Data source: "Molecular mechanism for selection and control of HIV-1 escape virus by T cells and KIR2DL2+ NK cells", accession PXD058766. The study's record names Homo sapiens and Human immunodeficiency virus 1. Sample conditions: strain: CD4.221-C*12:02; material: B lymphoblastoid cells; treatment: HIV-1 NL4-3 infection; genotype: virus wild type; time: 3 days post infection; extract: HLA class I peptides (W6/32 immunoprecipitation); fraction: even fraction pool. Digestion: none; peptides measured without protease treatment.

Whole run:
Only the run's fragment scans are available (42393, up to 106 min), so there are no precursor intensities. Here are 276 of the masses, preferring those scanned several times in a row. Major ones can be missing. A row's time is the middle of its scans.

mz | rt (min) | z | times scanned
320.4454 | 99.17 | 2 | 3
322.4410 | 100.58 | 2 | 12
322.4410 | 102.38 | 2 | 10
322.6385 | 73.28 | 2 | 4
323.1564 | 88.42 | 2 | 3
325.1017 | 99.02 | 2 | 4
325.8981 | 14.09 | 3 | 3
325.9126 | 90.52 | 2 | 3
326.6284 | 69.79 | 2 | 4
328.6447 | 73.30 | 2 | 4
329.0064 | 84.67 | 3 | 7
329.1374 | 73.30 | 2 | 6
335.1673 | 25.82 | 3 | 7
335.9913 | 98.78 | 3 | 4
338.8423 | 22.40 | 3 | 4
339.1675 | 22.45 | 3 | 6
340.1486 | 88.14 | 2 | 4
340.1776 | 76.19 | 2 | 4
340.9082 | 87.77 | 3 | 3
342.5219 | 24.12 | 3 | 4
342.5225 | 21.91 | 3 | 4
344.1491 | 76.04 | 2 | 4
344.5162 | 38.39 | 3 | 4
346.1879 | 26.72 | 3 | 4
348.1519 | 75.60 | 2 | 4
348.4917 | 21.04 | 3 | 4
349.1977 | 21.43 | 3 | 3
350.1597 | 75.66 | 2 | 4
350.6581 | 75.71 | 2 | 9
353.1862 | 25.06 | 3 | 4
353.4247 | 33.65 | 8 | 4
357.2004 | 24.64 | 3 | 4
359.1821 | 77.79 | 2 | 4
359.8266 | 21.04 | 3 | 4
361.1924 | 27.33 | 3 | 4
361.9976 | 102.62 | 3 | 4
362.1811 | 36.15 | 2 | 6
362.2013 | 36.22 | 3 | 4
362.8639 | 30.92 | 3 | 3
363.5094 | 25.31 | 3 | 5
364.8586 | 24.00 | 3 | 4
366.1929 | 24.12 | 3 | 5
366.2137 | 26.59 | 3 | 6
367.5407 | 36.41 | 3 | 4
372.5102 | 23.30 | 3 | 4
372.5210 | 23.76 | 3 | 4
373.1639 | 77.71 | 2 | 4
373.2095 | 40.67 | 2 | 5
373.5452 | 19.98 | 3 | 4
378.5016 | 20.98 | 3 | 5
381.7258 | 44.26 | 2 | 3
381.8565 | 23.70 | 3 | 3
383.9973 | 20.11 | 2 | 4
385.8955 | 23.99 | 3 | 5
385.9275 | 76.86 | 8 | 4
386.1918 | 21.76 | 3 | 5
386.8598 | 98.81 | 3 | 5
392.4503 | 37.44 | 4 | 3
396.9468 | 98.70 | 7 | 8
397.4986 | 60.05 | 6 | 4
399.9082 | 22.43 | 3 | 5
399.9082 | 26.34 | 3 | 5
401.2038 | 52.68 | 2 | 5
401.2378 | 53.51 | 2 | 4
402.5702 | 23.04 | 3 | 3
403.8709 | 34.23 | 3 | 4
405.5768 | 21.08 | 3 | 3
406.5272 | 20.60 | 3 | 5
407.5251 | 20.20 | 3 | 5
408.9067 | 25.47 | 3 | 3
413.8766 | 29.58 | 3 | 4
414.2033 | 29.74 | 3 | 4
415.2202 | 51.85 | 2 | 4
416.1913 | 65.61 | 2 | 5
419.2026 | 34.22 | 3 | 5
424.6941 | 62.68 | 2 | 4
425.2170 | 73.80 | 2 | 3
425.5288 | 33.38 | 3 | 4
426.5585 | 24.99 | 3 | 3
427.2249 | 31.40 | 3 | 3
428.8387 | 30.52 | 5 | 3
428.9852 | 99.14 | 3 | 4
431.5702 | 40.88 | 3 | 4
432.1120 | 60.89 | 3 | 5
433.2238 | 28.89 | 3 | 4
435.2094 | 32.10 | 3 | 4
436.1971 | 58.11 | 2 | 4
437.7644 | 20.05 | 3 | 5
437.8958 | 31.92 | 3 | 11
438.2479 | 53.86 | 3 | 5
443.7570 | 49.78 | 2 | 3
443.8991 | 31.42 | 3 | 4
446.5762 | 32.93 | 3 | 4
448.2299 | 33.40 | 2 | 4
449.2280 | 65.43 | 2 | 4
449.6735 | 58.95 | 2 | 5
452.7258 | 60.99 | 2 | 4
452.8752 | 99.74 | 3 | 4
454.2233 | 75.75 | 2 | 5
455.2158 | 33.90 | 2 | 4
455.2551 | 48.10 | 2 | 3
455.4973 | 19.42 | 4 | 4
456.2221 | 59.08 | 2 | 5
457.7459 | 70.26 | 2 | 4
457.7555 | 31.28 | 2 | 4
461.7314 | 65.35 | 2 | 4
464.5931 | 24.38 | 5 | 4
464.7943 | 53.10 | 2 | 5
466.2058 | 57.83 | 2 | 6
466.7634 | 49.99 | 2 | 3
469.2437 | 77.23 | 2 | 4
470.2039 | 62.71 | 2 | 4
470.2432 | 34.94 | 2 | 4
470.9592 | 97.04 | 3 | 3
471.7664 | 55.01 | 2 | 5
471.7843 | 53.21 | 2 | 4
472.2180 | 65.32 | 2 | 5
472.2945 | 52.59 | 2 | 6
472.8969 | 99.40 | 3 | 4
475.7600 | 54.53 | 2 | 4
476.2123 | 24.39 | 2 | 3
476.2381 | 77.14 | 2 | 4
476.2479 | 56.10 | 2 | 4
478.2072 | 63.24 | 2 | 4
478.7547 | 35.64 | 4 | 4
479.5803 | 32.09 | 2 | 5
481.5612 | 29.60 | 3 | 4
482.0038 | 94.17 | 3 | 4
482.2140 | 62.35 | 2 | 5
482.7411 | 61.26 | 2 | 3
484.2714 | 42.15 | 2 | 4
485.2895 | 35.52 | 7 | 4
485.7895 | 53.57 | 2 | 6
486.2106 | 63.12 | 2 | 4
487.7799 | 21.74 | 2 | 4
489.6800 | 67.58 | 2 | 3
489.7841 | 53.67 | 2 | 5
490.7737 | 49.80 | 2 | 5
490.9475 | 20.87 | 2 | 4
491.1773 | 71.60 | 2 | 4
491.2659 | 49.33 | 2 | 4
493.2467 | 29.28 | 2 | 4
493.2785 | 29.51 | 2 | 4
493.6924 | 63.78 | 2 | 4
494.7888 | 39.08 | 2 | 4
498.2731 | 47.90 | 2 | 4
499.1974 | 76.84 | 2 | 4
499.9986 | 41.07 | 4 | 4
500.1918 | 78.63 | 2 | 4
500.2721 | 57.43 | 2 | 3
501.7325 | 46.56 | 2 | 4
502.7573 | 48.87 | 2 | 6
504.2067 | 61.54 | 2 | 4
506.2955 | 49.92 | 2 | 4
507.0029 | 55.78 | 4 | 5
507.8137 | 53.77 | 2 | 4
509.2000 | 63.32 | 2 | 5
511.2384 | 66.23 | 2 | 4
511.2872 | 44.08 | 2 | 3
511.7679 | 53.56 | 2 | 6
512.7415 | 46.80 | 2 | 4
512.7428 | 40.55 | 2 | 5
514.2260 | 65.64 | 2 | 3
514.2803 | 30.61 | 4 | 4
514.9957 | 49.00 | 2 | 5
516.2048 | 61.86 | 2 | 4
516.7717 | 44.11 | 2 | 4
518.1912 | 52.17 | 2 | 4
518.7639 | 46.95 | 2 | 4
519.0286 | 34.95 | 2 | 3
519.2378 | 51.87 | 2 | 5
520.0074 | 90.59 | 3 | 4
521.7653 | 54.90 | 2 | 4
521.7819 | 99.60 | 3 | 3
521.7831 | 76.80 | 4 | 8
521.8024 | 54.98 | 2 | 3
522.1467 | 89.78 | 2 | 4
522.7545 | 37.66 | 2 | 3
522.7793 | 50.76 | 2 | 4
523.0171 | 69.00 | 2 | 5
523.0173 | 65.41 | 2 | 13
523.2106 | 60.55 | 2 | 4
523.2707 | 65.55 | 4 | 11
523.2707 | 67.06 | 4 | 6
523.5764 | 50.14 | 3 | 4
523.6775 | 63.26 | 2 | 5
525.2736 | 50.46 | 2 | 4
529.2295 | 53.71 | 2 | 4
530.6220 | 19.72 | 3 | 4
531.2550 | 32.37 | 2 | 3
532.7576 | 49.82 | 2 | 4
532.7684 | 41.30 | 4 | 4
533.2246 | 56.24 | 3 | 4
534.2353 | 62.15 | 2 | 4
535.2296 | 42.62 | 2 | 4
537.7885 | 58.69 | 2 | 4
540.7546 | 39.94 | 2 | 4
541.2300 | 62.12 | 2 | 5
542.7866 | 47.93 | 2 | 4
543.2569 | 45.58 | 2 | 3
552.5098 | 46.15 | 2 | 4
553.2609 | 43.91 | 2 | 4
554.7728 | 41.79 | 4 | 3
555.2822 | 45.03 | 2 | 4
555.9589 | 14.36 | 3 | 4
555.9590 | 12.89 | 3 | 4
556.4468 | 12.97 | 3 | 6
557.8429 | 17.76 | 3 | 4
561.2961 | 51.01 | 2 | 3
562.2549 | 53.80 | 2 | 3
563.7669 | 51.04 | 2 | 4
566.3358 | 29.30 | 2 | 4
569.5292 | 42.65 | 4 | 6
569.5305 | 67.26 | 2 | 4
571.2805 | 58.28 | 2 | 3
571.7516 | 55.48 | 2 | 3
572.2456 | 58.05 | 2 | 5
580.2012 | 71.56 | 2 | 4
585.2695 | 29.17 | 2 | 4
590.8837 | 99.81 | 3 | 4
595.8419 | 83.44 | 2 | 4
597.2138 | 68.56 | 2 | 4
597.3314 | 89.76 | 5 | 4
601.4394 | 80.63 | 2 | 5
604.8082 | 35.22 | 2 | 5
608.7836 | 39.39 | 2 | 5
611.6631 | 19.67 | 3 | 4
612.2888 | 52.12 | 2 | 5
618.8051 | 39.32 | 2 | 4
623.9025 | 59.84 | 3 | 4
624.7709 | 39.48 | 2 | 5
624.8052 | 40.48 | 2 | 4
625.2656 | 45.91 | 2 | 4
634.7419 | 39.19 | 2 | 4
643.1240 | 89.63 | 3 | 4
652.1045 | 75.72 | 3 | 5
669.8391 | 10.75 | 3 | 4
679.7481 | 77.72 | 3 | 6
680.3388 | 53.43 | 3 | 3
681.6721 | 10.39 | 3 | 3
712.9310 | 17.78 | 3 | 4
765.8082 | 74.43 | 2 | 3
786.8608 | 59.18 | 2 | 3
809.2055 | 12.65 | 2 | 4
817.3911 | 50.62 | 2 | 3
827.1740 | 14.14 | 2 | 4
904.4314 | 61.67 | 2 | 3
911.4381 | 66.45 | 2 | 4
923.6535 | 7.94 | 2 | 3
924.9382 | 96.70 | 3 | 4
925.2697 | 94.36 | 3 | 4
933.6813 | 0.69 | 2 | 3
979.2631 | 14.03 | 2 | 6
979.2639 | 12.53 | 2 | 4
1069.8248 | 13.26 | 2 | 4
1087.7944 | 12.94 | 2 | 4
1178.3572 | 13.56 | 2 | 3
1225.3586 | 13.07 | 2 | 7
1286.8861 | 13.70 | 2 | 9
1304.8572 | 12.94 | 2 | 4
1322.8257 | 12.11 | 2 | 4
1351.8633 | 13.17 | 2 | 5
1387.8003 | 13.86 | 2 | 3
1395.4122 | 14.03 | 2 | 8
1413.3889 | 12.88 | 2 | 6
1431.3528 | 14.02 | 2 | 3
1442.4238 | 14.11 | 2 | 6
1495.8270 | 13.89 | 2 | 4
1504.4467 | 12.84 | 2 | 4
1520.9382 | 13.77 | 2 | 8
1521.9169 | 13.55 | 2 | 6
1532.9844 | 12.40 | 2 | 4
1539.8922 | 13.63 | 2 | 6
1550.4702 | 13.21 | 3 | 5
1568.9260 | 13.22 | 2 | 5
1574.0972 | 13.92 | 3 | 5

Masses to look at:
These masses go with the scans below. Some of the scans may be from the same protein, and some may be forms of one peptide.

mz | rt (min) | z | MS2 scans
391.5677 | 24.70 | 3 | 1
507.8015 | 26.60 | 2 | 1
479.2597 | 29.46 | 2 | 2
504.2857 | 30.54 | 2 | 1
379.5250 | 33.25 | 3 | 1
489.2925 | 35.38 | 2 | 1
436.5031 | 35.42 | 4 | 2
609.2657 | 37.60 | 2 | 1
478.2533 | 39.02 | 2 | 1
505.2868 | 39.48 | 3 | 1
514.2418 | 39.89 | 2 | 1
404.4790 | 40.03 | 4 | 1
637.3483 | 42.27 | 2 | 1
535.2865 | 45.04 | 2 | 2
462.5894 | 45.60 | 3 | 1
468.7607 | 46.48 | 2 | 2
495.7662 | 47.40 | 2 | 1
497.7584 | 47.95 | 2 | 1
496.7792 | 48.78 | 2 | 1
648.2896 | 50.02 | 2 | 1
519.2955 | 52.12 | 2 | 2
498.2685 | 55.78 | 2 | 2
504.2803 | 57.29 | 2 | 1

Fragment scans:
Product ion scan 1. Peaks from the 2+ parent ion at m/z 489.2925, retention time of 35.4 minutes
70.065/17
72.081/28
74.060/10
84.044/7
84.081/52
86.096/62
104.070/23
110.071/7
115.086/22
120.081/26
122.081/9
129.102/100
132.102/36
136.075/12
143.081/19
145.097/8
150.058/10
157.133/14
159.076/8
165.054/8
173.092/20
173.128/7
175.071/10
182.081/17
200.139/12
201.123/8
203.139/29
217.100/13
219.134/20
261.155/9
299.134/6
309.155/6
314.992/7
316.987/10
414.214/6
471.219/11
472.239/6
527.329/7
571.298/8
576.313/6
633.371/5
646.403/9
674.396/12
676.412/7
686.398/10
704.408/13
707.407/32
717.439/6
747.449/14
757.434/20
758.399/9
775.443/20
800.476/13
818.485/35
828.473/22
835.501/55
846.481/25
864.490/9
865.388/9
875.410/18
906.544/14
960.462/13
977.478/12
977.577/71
Suggested sequence: AAKGKAFTAL
ID confidence: almost certain, 99%
Alternative assignments: none found
Fragment annotation: {"132.102": "y1", "203.139": "y2", "707.407": "y7", "835.501": "y8", "906.544": "y9", "143.081": "b2", "527.329": "b6", "674.396": "b7", "775.443": "b8", "846.481": "b9", "757.434": "b8-H2O", "828.473": "b9-H2O", "115.086": "a2", "646.403": "a7", "747.449": "a8", "818.485": "a9", "977.577": "p", "74.060": "imm. T", "84.081": "imm. K-NH3", "86.096": "imm. L/I", "120.081": "imm. F"}

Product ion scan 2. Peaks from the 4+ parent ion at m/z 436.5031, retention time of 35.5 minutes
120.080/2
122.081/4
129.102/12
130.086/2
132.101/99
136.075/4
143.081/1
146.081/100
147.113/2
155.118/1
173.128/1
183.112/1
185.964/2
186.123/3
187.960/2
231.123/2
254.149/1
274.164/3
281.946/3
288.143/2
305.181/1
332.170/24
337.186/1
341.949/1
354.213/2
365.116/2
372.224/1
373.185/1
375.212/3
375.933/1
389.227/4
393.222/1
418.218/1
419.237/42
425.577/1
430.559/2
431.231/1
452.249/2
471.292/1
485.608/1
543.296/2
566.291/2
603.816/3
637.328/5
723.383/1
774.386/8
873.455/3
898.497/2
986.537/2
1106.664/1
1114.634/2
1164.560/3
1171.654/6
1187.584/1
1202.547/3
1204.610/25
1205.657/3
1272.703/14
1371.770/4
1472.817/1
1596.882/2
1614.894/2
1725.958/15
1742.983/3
Suggested sequence: KAATVTGKLVHANFGTK
ID confidence: highly likely, 90%
Alternative assignments: none found
Fragment annotation: {"147.113": "y1", "305.181": "y3", "452.249": "y4", "566.291": "y5", "637.328": "y6", "774.386": "y7", "873.455": "y8", "986.537": "y9", "1114.634": "y10", "1171.654": "y11", "1272.703": "y12", "1371.770": "y13", "1472.817": "y14", "1614.894": "y16", "372.224": "b4", "471.292": "b5", "1106.664": "b11", "1596.882": "b16", "129.102": "y1-H2O", "130.086": "y1-NH3", "183.112": "b2-NH3", "254.149": "b3-NH3", "354.213": "b4-H2O", "1742.983": "p", "120.080": "imm. F"}

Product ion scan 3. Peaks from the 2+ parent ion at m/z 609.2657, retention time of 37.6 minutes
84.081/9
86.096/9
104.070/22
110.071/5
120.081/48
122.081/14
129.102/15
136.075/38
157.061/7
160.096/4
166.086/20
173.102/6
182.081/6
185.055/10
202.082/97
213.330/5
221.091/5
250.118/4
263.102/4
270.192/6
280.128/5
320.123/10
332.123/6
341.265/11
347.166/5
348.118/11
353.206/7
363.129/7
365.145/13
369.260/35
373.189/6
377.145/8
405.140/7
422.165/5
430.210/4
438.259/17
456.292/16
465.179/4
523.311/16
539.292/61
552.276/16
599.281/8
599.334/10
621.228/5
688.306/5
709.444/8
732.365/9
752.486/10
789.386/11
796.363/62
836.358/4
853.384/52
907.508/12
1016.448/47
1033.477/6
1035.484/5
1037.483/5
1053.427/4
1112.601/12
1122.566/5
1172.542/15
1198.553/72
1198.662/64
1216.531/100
Suggested sequence: SNYGPM[Oxidation]KSGNF
ID confidence: almost certain, 99%
Alternative assignments: none found
Fragment annotation: {"166.086": "y1", "280.128": "y2", "552.276": "y5", "796.363": "y7", "853.384": "y8", "1016.448": "y9", "202.082": "b2", "365.145": "b3", "422.165": "b4", "263.102": "y2-NH3", "320.123": "y3-NH3", "732.365": "y7-CH4SO", "789.386": "y8-CH4SO", "836.358": "y8-NH3", "185.055": "b2-NH3", "348.118": "b3-NH3", "405.140": "b4-NH3", "373.189": "int PM[Oxidation]K", "430.210": "int GPM[Oxidation]K", "465.179": "int YGPM[Oxidation]", "84.081": "imm. K-NH3", "120.081": "imm. F", "136.075": "imm. Y"}

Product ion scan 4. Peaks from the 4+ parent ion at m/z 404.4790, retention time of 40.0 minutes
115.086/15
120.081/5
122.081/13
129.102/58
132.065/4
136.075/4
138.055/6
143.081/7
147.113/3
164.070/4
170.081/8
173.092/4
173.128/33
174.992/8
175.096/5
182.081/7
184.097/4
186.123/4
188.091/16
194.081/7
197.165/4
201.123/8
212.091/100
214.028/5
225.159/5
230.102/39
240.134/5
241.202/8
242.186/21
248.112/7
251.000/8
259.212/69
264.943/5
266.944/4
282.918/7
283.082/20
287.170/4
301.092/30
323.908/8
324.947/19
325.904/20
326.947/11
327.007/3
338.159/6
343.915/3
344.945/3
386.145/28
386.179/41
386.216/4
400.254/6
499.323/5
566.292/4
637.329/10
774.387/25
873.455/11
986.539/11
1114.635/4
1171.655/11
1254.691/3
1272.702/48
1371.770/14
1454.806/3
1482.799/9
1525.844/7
Against scan 2, the neutral mass is about 128.10 Da lighter. Recurring here: scan 2's y6, y7, y8, y9, y10, y11, y12 and y13.
Suggested sequence: AATVTGKLVHANFGTK
ID confidence: almost certain, 99%
Alternative assignments: none found
Fragment annotation: {"147.113": "y1", "566.292": "y5", "637.329": "y6", "774.387": "y7", "873.455": "y8", "986.539": "y9", "1114.635": "y10", "1171.655": "y11", "1272.702": "y12", "1371.770": "y13", "143.081": "b2", "129.102": "y1-H2O", "287.170": "y3-H2O", "1254.691": "y12-H2O", "1454.806": "y14-H2O", "1525.844": "y15-H2O", "115.086": "a2", "400.254": "int TGKL", "120.081": "imm. F"}

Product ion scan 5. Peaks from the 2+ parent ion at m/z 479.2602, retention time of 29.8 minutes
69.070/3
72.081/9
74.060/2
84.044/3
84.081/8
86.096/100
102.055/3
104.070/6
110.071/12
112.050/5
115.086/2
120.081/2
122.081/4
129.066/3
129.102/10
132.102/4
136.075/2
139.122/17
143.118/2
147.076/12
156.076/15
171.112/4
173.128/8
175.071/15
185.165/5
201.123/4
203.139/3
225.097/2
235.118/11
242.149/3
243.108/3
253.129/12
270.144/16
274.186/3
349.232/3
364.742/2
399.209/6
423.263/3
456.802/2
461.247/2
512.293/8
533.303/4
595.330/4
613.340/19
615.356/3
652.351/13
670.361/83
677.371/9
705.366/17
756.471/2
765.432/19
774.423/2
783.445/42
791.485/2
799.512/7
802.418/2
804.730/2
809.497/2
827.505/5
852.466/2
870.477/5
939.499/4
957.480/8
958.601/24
Suggested sequence: SSIGTIRSH
ID confidence: almost certain, 99%
Alternative assignments: none found
Fragment annotation: {"156.076": "y1", "243.108": "y2", "399.209": "y3", "512.293": "y4", "613.340": "y5", "670.361": "y6", "783.445": "y7", "870.477": "y8", "175.071": "b2", "225.097": "y2-H2O", "595.330": "y5-H2O", "652.351": "y6-H2O", "765.432": "y7-H2O", "852.466": "y8-H2O", "270.144": "b3-H2O", "147.076": "a2", "143.118": "int IG-CO", "171.112": "int IG", "173.128": "int SI-CO", "201.123": "int SI", "74.060": "imm. T", "86.096": "imm. L/I", "110.071": "imm. H"}

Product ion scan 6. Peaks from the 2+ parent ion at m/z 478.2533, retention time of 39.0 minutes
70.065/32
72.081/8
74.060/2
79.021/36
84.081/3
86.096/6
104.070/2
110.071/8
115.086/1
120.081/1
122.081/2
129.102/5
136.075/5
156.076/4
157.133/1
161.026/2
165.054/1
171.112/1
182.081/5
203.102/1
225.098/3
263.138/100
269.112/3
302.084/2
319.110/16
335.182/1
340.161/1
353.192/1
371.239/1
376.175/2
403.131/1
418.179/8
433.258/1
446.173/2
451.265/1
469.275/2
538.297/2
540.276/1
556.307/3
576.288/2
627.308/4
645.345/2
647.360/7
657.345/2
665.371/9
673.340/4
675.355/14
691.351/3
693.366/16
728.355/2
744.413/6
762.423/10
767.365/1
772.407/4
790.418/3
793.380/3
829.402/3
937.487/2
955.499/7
Suggested sequence: HSKGPSVPF
ID confidence: highly likely, 95%
Alternative assignments: none found
Fragment annotation: {"263.138": "y2", "225.098": "b2", "353.192": "b3", "693.366": "b7", "790.418": "b8", "335.182": "b3-H2O", "576.288": "b6-H2O", "675.355": "b7-H2O", "772.407": "b8-H2O", "665.371": "a7", "762.423": "a8", "955.499": "p", "70.065": "imm. P", "72.081": "imm. V", "84.081": "imm. K-NH3", "110.071": "imm. H", "120.081": "imm. F"}

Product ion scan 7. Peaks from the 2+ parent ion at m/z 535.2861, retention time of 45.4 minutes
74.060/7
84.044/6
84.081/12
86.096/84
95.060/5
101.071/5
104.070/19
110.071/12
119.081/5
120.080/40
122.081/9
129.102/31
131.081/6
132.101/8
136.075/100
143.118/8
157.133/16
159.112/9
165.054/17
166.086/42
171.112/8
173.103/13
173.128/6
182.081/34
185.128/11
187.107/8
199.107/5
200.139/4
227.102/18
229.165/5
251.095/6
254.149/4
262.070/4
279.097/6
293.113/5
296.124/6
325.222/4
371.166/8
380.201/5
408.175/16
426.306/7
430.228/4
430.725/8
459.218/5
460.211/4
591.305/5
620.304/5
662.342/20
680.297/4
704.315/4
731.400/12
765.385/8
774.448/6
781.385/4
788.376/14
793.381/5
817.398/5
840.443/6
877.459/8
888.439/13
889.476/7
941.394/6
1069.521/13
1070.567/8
Suggested sequence: IAKIYNANY
ID confidence: highly likely, 90%
Alternative assignments: LKIANFSNY [less likely, 5%]
Fragment annotation under the best match: {"182.081": "y1", "296.124": "y2", "185.128": "b2", "426.306": "b4", "774.448": "b7", "279.097": "y2-NH3", "157.133": "a2", "84.081": "imm. K-NH3", "86.096": "imm. L/I", "136.075": "imm. Y"}

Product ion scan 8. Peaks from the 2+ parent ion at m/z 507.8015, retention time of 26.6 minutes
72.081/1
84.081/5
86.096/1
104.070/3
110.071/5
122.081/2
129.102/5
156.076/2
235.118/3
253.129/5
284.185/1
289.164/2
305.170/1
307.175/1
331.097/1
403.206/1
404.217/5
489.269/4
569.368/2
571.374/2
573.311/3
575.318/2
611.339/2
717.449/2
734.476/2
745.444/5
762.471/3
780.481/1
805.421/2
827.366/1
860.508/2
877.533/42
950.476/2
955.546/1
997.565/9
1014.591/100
Suggested sequence: RVRPGPVPH
ID confidence: highly likely, 90%
Alternative assignments: none found
Fragment annotation: {"156.076": "y1", "253.129": "y2", "762.471": "b7", "235.118": "y2-H2O", "745.444": "b7-NH3", "734.476": "a7", "1014.591": "p", "72.081": "imm. V", "110.071": "imm. H"}

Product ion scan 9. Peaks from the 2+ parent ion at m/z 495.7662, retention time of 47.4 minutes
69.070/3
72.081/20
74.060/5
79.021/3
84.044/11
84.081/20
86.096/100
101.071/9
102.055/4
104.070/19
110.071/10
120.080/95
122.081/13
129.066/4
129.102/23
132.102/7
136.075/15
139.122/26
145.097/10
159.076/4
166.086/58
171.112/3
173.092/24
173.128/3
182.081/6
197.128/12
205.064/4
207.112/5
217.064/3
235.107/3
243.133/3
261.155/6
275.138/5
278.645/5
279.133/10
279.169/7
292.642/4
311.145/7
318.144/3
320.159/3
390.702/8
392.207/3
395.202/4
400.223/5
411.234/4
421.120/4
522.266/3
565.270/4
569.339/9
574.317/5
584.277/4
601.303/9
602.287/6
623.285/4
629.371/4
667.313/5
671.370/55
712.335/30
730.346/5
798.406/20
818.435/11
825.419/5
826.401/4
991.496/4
Suggested sequence: TAFPGGAKEL
ID confidence: almost certain, 99%
Alternative assignments: none found
Fragment annotation: {"132.102": "y1", "574.317": "y6", "671.370": "y7", "818.435": "y8", "173.092": "b2", "320.159": "b3", "602.287": "b7", "243.133": "y2-H2O", "584.277": "b7-H2O", "74.060": "a1", "145.097": "a2", "101.071": "int GA-CO", "129.066": "int GA", "411.234": "int PGGAK", "84.044": "imm. E-H2O", "84.081": "imm. K-NH3", "86.096": "imm. L/I", "102.055": "imm. E", "120.080": "imm. F"}

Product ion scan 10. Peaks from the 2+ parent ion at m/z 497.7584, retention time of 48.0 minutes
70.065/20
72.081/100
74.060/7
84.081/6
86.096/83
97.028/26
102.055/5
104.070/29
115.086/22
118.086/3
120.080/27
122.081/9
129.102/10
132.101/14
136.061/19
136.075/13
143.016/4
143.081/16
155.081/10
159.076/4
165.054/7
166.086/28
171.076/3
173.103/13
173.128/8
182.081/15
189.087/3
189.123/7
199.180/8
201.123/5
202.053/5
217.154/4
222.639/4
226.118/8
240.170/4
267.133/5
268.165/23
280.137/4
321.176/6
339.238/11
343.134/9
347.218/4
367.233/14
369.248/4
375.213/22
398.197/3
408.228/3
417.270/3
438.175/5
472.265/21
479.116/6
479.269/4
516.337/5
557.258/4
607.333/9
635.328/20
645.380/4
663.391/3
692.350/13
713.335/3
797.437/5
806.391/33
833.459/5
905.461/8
Suggested sequence: RAFPYGNVA
ID confidence: almost certain, 99%
Alternative assignments: none found
Fragment annotation: {"189.123": "y2", "375.213": "b3", "472.265": "b4", "635.328": "b5", "692.350": "b6", "806.391": "b7", "905.461": "b8", "347.218": "a3", "607.333": "a5", "70.065": "imm. P", "72.081": "imm. V", "120.080": "imm. F", "136.075": "imm. Y"}

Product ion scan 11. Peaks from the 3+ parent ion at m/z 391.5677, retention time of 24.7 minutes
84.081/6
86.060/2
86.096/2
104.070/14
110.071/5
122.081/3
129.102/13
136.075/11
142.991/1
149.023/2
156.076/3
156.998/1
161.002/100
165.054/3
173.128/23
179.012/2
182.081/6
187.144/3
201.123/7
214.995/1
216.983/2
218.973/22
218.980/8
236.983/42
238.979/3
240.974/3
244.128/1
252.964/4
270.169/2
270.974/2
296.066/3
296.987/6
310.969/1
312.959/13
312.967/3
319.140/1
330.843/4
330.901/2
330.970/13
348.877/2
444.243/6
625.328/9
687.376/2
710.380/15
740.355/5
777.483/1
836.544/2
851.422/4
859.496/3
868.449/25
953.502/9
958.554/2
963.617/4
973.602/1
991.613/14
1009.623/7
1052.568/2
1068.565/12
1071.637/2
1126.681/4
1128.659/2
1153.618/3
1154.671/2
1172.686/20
Suggested sequence: TIRKAGKVHY
ID confidence: highly likely, 90%
Alternative assignments: none found
Fragment annotation: {"182.081": "y1", "319.140": "y2", "958.554": "y8", "1071.637": "y9", "991.613": "b9", "836.544": "b8-H2O", "973.602": "b9-H2O", "187.144": "a2", "963.617": "a9", "1172.686": "p", "84.081": "imm. K-NH3", "86.096": "imm. L/I", "110.071": "imm. H", "136.075": "imm. Y"}

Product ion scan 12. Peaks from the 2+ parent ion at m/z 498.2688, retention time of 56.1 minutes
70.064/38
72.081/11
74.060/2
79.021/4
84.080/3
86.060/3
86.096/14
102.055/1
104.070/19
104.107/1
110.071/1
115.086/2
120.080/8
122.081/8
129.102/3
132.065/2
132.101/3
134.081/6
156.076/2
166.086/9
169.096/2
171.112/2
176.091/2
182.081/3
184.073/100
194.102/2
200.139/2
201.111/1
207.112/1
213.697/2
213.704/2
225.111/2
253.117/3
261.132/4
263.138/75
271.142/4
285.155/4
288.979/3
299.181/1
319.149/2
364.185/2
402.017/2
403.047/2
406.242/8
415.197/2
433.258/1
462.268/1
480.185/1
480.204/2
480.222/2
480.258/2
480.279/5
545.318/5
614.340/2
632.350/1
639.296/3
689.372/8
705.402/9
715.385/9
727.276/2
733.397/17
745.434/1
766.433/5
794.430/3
Suggested sequence: AARFVSTPF
ID confidence: almost certain, 99%
Alternative assignments: none found
Fragment annotation: {"166.086": "y1", "263.138": "y2", "364.185": "y3", "299.181": "b3", "545.318": "b5", "632.350": "b6", "733.397": "b7", "614.340": "b6-H2O", "715.385": "b7-H2O", "115.086": "a2", "705.402": "a7", "70.064": "imm. P", "72.081": "imm. V", "74.060": "imm. T", "120.080": "imm. F"}

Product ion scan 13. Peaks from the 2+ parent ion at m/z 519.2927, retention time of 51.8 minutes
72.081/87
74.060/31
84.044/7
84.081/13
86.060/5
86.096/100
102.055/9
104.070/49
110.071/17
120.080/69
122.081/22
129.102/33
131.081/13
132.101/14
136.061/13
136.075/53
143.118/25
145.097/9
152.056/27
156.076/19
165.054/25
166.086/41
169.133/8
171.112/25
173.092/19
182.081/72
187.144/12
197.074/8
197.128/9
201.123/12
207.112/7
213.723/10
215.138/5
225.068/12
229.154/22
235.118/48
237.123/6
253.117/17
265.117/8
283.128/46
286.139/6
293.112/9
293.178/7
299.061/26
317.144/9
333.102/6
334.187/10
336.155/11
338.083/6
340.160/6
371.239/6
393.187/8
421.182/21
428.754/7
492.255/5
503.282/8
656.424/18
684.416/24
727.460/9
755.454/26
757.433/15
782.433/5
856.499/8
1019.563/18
Suggested sequence: AVLPRAFTY
ID confidence: highly likely, 85%
Alternative assignments: another sequence or form [less likely, 15%]
Fragment annotation: {"182.081": "y1", "283.128": "y2", "171.112": "b2", "755.454": "b7", "856.499": "b8", "428.754": "b8^2+", "265.117": "y2-H2O", "143.118": "a2", "727.460": "a7", "72.081": "imm. V", "74.060": "imm. T", "86.096": "imm. L/I", "120.080": "imm. F", "136.075": "imm. Y"}

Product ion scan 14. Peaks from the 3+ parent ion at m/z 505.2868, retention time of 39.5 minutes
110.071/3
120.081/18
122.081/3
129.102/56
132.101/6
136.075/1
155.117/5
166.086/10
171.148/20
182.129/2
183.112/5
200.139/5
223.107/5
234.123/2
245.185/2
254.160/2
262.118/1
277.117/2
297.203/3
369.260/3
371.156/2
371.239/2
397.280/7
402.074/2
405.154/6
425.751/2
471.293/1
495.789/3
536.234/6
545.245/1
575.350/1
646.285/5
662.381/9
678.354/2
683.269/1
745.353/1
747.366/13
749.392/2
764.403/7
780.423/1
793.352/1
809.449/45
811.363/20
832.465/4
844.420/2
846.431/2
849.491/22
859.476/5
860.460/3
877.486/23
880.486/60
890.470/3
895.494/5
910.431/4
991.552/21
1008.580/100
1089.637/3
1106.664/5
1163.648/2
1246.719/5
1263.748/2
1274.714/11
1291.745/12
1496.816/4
Compared with scan 2, the neutral mass is about 229.14 Da lighter. Shared peaks include scan 2's b5 and b11. Moved by the same mass: scan 2's y4 to 223.107 (y2 here), y7 to 545.245 (y5 here).
Suggested sequence: KAATVTGKLVHANFG
ID confidence: highly likely, 90%
Alternative assignments: none found
Fragment annotation: {"223.107": "y2", "545.245": "y5", "200.139": "b2", "471.293": "b5", "1106.664": "b11", "1291.745": "b13", "182.129": "b2-H2O", "183.112": "b2-NH3", "1089.637": "b11-NH3", "1274.714": "b13-NH3", "1263.748": "a13", "110.071": "imm. H", "120.081": "imm. F"}

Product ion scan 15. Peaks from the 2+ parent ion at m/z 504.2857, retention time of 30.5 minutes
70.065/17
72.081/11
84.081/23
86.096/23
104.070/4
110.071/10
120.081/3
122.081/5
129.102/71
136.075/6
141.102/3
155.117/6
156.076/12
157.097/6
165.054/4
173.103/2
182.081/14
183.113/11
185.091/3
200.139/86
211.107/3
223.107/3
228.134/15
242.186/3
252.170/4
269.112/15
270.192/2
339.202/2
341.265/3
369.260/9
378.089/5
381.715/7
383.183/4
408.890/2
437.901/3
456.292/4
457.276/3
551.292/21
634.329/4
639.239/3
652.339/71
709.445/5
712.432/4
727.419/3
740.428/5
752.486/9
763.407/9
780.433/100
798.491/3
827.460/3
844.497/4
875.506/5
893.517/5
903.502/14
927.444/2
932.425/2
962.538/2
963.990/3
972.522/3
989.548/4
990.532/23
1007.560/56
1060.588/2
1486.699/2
Suggested sequence: NIKTGGRVY
ID confidence: almost certain, 99%
Alternative assignments: none found
Fragment annotation: {"182.081": "y1", "551.292": "y5", "652.339": "y6", "780.433": "y7", "893.517": "y8", "228.134": "b2", "457.276": "b4", "727.419": "b7", "634.329": "y6-H2O", "763.407": "y7-NH3", "381.715": "y7-H2O^2+", "875.506": "y8-H2O", "211.107": "b2-NH3", "339.202": "b3-NH3", "200.139": "a2", "1007.560": "p", "242.186": "int IK", "72.081": "imm. V", "84.081": "imm. K-NH3", "86.096": "imm. L/I", "136.075": "imm. Y"}

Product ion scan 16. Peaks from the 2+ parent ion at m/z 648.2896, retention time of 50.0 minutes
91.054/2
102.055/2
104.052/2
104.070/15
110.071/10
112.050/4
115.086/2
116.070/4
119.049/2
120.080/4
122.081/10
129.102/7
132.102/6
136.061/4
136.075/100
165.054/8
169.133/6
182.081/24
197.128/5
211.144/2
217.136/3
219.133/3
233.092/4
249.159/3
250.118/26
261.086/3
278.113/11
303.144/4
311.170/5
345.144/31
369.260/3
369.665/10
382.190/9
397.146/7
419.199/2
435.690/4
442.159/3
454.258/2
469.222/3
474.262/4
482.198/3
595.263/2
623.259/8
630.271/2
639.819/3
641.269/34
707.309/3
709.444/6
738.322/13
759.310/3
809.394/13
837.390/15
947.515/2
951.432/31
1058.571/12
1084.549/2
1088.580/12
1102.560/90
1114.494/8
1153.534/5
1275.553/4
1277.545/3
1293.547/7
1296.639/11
Suggested sequence: MIHSGDPVNYY
ID confidence: almost certain, 99%
Alternative assignments: none found
Fragment annotation: {"182.081": "y1", "345.144": "y2", "382.190": "b3", "469.222": "b4", "641.269": "b6", "738.322": "b7", "369.665": "b7^2+", "837.390": "b8", "419.199": "b8^2+", "951.432": "b9", "1114.494": "b10", "442.159": "y3-NH3", "623.259": "b6-H2O", "217.136": "a2", "809.394": "a8", "169.133": "int PV-CO", "197.128": "int PV", "250.118": "int NY-CO", "278.113": "int NY", "311.170": "int PVN", "397.146": "int HSGD", "104.052": "imm. M", "110.071": "imm. H", "136.075": "imm. Y"}

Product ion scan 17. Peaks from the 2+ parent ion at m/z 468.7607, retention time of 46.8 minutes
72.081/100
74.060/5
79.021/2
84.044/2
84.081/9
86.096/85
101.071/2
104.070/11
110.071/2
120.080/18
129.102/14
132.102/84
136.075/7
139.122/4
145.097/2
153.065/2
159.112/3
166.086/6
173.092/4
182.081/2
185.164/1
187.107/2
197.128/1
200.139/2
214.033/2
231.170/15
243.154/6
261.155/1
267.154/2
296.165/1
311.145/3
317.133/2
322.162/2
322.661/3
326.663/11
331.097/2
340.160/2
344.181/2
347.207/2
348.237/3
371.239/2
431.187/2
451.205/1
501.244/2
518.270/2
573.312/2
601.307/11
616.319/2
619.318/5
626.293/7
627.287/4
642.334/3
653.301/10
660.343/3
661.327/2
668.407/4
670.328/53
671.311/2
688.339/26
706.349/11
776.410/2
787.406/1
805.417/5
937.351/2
Suggested sequence: KAFGNTSVL
ID confidence: almost certain, 99%
Alternative assignments: none found
Fragment annotation: {"132.102": "y1", "231.170": "y2", "200.139": "b2", "347.207": "b3", "518.270": "b5", "619.318": "b6", "706.349": "b7", "805.417": "b8", "501.244": "b5-NH3", "601.307": "b6-H2O", "688.339": "b7-H2O", "787.406": "b8-H2O", "159.112": "int SV-CO", "187.107": "int SV", "72.081": "imm. V", "74.060": "imm. T", "84.081": "imm. K-NH3", "86.096": "imm. L/I", "120.080": "imm. F"}

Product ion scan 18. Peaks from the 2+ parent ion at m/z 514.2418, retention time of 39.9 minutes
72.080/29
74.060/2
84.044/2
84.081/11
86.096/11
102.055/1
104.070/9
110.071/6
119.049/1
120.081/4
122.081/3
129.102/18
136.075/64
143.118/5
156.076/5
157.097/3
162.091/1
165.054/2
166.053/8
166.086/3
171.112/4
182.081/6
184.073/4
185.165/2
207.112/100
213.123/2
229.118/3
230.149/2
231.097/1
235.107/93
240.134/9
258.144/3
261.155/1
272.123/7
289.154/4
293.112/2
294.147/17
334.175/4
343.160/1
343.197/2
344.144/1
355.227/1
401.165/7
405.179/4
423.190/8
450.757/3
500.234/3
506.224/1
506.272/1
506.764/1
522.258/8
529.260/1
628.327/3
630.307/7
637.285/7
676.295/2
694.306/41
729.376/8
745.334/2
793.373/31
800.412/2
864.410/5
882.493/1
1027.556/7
Suggested sequence: YAVGDVEKM[Oxidation]
ID confidence: almost certain, 99%
Alternative assignments: none found
Fragment annotation: {"166.053": "y1", "294.147": "y2", "423.190": "y3", "522.258": "y4", "637.285": "y5", "694.306": "y6", "793.373": "y7", "864.410": "y8", "235.107": "b2", "334.175": "b3", "506.224": "b5", "230.149": "y2-CH4SO", "405.179": "y3-H2O", "630.307": "y6-CH4SO", "676.295": "y6-H2O", "729.376": "y7-CH4SO", "800.412": "y8-CH4SO", "207.112": "a2", "129.102": "int VG-CO", "143.118": "int AV-CO", "157.097": "int VG", "171.112": "int AV", "229.118": "int VE", "240.134": "int EK-H2O", "258.144": "int EK", "272.123": "int VGD", "343.160": "int AVGD", "344.144": "int DVE", "401.165": "int GDVE", "72.080": "imm. V", "84.044": "imm. E-H2O", "84.081": "imm. K-NH3", "102.055": "imm. E", "136.075": "imm. Y"}

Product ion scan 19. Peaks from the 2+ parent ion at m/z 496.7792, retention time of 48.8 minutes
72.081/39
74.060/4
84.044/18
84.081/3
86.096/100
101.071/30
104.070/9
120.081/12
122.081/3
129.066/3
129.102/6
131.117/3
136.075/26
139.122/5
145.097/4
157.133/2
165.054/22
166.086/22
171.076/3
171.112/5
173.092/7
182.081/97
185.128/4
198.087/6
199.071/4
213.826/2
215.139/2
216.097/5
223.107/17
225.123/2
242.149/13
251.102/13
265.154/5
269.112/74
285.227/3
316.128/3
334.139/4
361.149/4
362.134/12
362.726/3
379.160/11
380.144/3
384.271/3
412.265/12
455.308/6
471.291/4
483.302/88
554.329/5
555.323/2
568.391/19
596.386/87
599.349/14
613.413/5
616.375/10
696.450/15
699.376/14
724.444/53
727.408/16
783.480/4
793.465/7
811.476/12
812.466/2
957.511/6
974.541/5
Suggested sequence: RAALALQSY
ID confidence: almost certain, 99%
Alternative assignments: none found
Fragment annotation: {"182.081": "y1", "269.112": "y2", "412.265": "b4", "483.302": "b5", "596.386": "b6", "724.444": "b7", "362.726": "b7^2+", "811.476": "b8", "251.102": "y2-H2O", "379.160": "y3-H2O", "380.144": "y3-NH3", "793.465": "b8-H2O", "384.271": "a4", "455.308": "a5", "568.391": "a6", "696.450": "a7", "783.480": "a8", "157.133": "int AL-CO", "185.128": "int AL", "198.087": "int QS-H2O", "216.097": "int QS", "242.149": "int LQ", "84.044": "imm. Q-NH3", "86.096": "imm. L/I", "101.071": "imm. Q", "136.075": "imm. Y"}

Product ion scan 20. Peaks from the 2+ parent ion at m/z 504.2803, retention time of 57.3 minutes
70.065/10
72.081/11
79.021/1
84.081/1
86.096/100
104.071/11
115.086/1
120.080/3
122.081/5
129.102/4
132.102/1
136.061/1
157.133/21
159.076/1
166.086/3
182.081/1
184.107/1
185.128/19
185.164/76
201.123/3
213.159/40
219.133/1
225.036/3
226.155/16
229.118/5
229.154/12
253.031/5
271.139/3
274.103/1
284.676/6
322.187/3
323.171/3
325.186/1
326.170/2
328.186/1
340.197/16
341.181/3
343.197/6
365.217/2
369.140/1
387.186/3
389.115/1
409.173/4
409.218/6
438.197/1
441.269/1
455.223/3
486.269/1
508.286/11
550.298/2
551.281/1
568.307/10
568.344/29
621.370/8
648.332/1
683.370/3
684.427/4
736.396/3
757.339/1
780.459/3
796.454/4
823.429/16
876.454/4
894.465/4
Suggested sequence: IASDIVSRF
ID confidence: almost certain, 99%
Alternative assignments: none found
Fragment annotation: {"166.086": "y1", "322.187": "y2", "409.218": "y3", "508.286": "y4", "621.370": "y5", "736.396": "y6", "823.429": "y7", "894.465": "y8", "185.128": "b2", "387.186": "b4", "876.454": "y8-H2O", "157.133": "a2", "159.076": "int AS", "185.164": "int IV-CO", "201.123": "int DI-CO", "213.159": "int IV", "229.118": "int DI", "274.103": "int ASD", "328.186": "int DIV", "72.081": "imm. V", "86.096": "imm. L/I", "120.080": "imm. F"}

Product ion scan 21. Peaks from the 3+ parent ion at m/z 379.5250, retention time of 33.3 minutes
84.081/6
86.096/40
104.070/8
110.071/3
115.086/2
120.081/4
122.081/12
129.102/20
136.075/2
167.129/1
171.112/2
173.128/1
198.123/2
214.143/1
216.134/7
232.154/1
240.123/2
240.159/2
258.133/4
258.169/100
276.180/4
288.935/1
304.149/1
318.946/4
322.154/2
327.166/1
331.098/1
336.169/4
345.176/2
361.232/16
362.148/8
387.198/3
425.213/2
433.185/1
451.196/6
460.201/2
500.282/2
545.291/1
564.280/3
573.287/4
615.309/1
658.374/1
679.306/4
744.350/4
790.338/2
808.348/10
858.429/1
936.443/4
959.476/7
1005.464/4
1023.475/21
Suggested sequence: LSKEDIERM[Oxidation]
ID confidence: almost certain, 99%
Alternative assignments: none found
Fragment annotation: {"322.154": "y2", "451.196": "y3", "564.280": "y4", "679.306": "y5", "808.348": "y6", "936.443": "y7", "1023.475": "y8", "573.287": "b5", "387.198": "y3-CH4SO", "433.185": "y3-H2O", "500.282": "y4-CH4SO", "615.309": "y5-CH4SO", "744.350": "y6-CH4SO", "790.338": "y6-H2O", "959.476": "y8-CH4SO", "1005.464": "y8-H2O", "173.128": "a2", "545.291": "a5", "327.166": "int SKE-H2O", "345.176": "int SKE", "460.201": "int SKED", "84.081": "imm. K-NH3", "86.096": "imm. L/I"}

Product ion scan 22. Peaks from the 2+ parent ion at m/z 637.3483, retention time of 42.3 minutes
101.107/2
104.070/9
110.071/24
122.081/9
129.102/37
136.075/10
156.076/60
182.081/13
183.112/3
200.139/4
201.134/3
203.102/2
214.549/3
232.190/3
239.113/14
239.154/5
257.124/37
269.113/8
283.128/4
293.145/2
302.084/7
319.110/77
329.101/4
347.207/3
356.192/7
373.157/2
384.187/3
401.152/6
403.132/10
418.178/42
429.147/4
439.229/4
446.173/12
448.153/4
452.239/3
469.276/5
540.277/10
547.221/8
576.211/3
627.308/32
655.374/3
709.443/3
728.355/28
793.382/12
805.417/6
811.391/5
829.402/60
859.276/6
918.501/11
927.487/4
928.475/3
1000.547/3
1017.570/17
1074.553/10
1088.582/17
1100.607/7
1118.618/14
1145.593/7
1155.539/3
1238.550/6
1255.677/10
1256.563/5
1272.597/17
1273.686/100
Relative to scan 17, this peptide measures about 337.18 Da heavier. The peaks in common include that scan's b2, b3 and b8. Shifted by that mass: that scan's y1 to 469.276 (y4 here).
Suggested sequence: KAFGNTSVLVTH
ID confidence: almost certain, 99%
Alternative assignments: none found
Fragment annotation: {"156.076": "y1", "257.124": "y2", "356.192": "y3", "469.276": "y4", "655.374": "y6", "927.487": "y9", "1074.553": "y10", "1145.593": "y11", "200.139": "b2", "347.207": "b3", "805.417": "b8", "918.501": "b9", "1017.570": "b10", "1118.618": "b11", "239.113": "y2-H2O", "183.112": "b2-NH3", "1000.547": "b10-NH3", "1100.607": "b11-H2O", "101.107": "a1", "1273.686": "p", "110.071": "imm. H"}

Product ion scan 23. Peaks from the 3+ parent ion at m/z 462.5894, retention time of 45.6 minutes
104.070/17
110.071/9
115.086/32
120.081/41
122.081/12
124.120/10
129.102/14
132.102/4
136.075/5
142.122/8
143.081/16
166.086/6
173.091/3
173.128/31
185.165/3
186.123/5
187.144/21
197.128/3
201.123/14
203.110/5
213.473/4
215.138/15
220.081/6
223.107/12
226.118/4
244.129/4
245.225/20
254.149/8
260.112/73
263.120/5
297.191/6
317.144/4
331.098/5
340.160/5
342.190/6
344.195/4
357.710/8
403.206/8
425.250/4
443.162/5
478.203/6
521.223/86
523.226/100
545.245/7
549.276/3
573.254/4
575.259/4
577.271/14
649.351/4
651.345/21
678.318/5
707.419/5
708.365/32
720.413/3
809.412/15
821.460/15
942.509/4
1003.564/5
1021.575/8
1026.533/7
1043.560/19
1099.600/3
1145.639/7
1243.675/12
Against scan 4, this peptide measures about 229.14 Da lighter. The peaks in common include that scan's b2. Moved by the same mass: that scan's y7 to 545.245 (y5 here), y11 to 942.509 (y9 here), y12 to 1043.560 (y10 here).
Suggested sequence: AATVTGKLVHANFG
ID confidence: highly likely, 90%
Alternative assignments: none found
Fragment annotation: {"223.107": "y2", "545.245": "y5", "942.509": "y9", "1043.560": "y10", "1243.675": "y12", "143.081": "b2", "244.129": "b3", "1026.533": "y10-NH3", "649.351": "y13-NH3^2+", "226.118": "b3-H2O", "1145.639": "b12-H2O", "115.086": "a2", "110.071": "imm. H", "120.081": "imm. F"}

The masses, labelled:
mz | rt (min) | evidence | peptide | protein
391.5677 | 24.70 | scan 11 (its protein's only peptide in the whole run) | TIRKAGKVHY | PIK3CB (rests on one peptide)
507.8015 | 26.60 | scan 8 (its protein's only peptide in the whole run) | RVRPGPVPH | APBA2 (rests on one peptide)
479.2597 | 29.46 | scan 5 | SSIGTIRSH | DOCK7
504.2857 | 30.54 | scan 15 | NIKTGGRVY | FIP1L1
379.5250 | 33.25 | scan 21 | LSKEDIERM[Oxidation] | HSPA8
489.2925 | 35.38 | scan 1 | AAKGKAFTAL | PWP2
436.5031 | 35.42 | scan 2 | KAATVTGKLVHANFGTK | TFRC
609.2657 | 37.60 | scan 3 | SNYGPM[Oxidation]KSGNF | HNRNPA2B1
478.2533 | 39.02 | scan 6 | HSKGPSVPF | BUB1B
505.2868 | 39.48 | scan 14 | KAATVTGKLVHANFG | TFRC
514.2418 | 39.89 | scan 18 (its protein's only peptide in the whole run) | YAVGDVEKM[Oxidation] | CDC23 (rests on one peptide)
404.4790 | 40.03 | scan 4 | AATVTGKLVHANFGTK | TFRC
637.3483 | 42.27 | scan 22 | KAFGNTSVLVTH | ZNF684
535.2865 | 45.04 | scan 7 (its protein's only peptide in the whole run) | IAKIYNANY | FAM216A (rests on one peptide)
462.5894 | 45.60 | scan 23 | AATVTGKLVHANFG | TFRC
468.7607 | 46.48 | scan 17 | KAFGNTSVL | ZNF684
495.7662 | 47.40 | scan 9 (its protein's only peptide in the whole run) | TAFPGGAKEL | ATF6B (rests on one peptide)
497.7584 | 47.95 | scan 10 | RAFPYGNVA | FIP1L1
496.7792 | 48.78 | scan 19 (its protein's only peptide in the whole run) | RAALALQSY | FBXO46 (rests on one peptide)
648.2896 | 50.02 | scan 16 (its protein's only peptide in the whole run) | MIHSGDPVNYY | RPS3 (rests on one peptide)
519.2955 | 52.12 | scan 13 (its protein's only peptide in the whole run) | AVLPRAFTY | PKHD1 (rests on one peptide)
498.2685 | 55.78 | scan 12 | AARFVSTPF | BUB1B
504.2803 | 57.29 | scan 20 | IASDIVSRF | DOCK7

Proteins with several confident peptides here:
- Scans 2, 4, 14 and 23: 4 peptides of Transferrin receptor protein 1 (TFRC, P02786). These scans cover residues 224-240 of its 760 residues.
- Scans 5 and 20: 2 peptides of Dedicator of cytokinesis protein 7 (DOCK7, Q96N67). These scans cover residues 1052-1060 and 1563-1571 of its 2140 residues.
- Scans 6 and 12: 2 peptides of Mitotic checkpoint serine/threonine-protein kinase BUB1 beta (BUB1B, O60566). These scans cover residues 520-528 and 614-622 of its 1050 residues.
- Scans 10 and 15: 2 peptides of Pre-mRNA 3'-end-processing factor FIP1 (FIP1L1, Q6UN15). These scans cover residues 121-129 and 422-430 of its 594 residues.
- Scans 17 and 22: 2 peptides of Zinc finger protein 684 (ZNF684, Q5T5D7). These scans cover residues 306-317 of its 378 residues.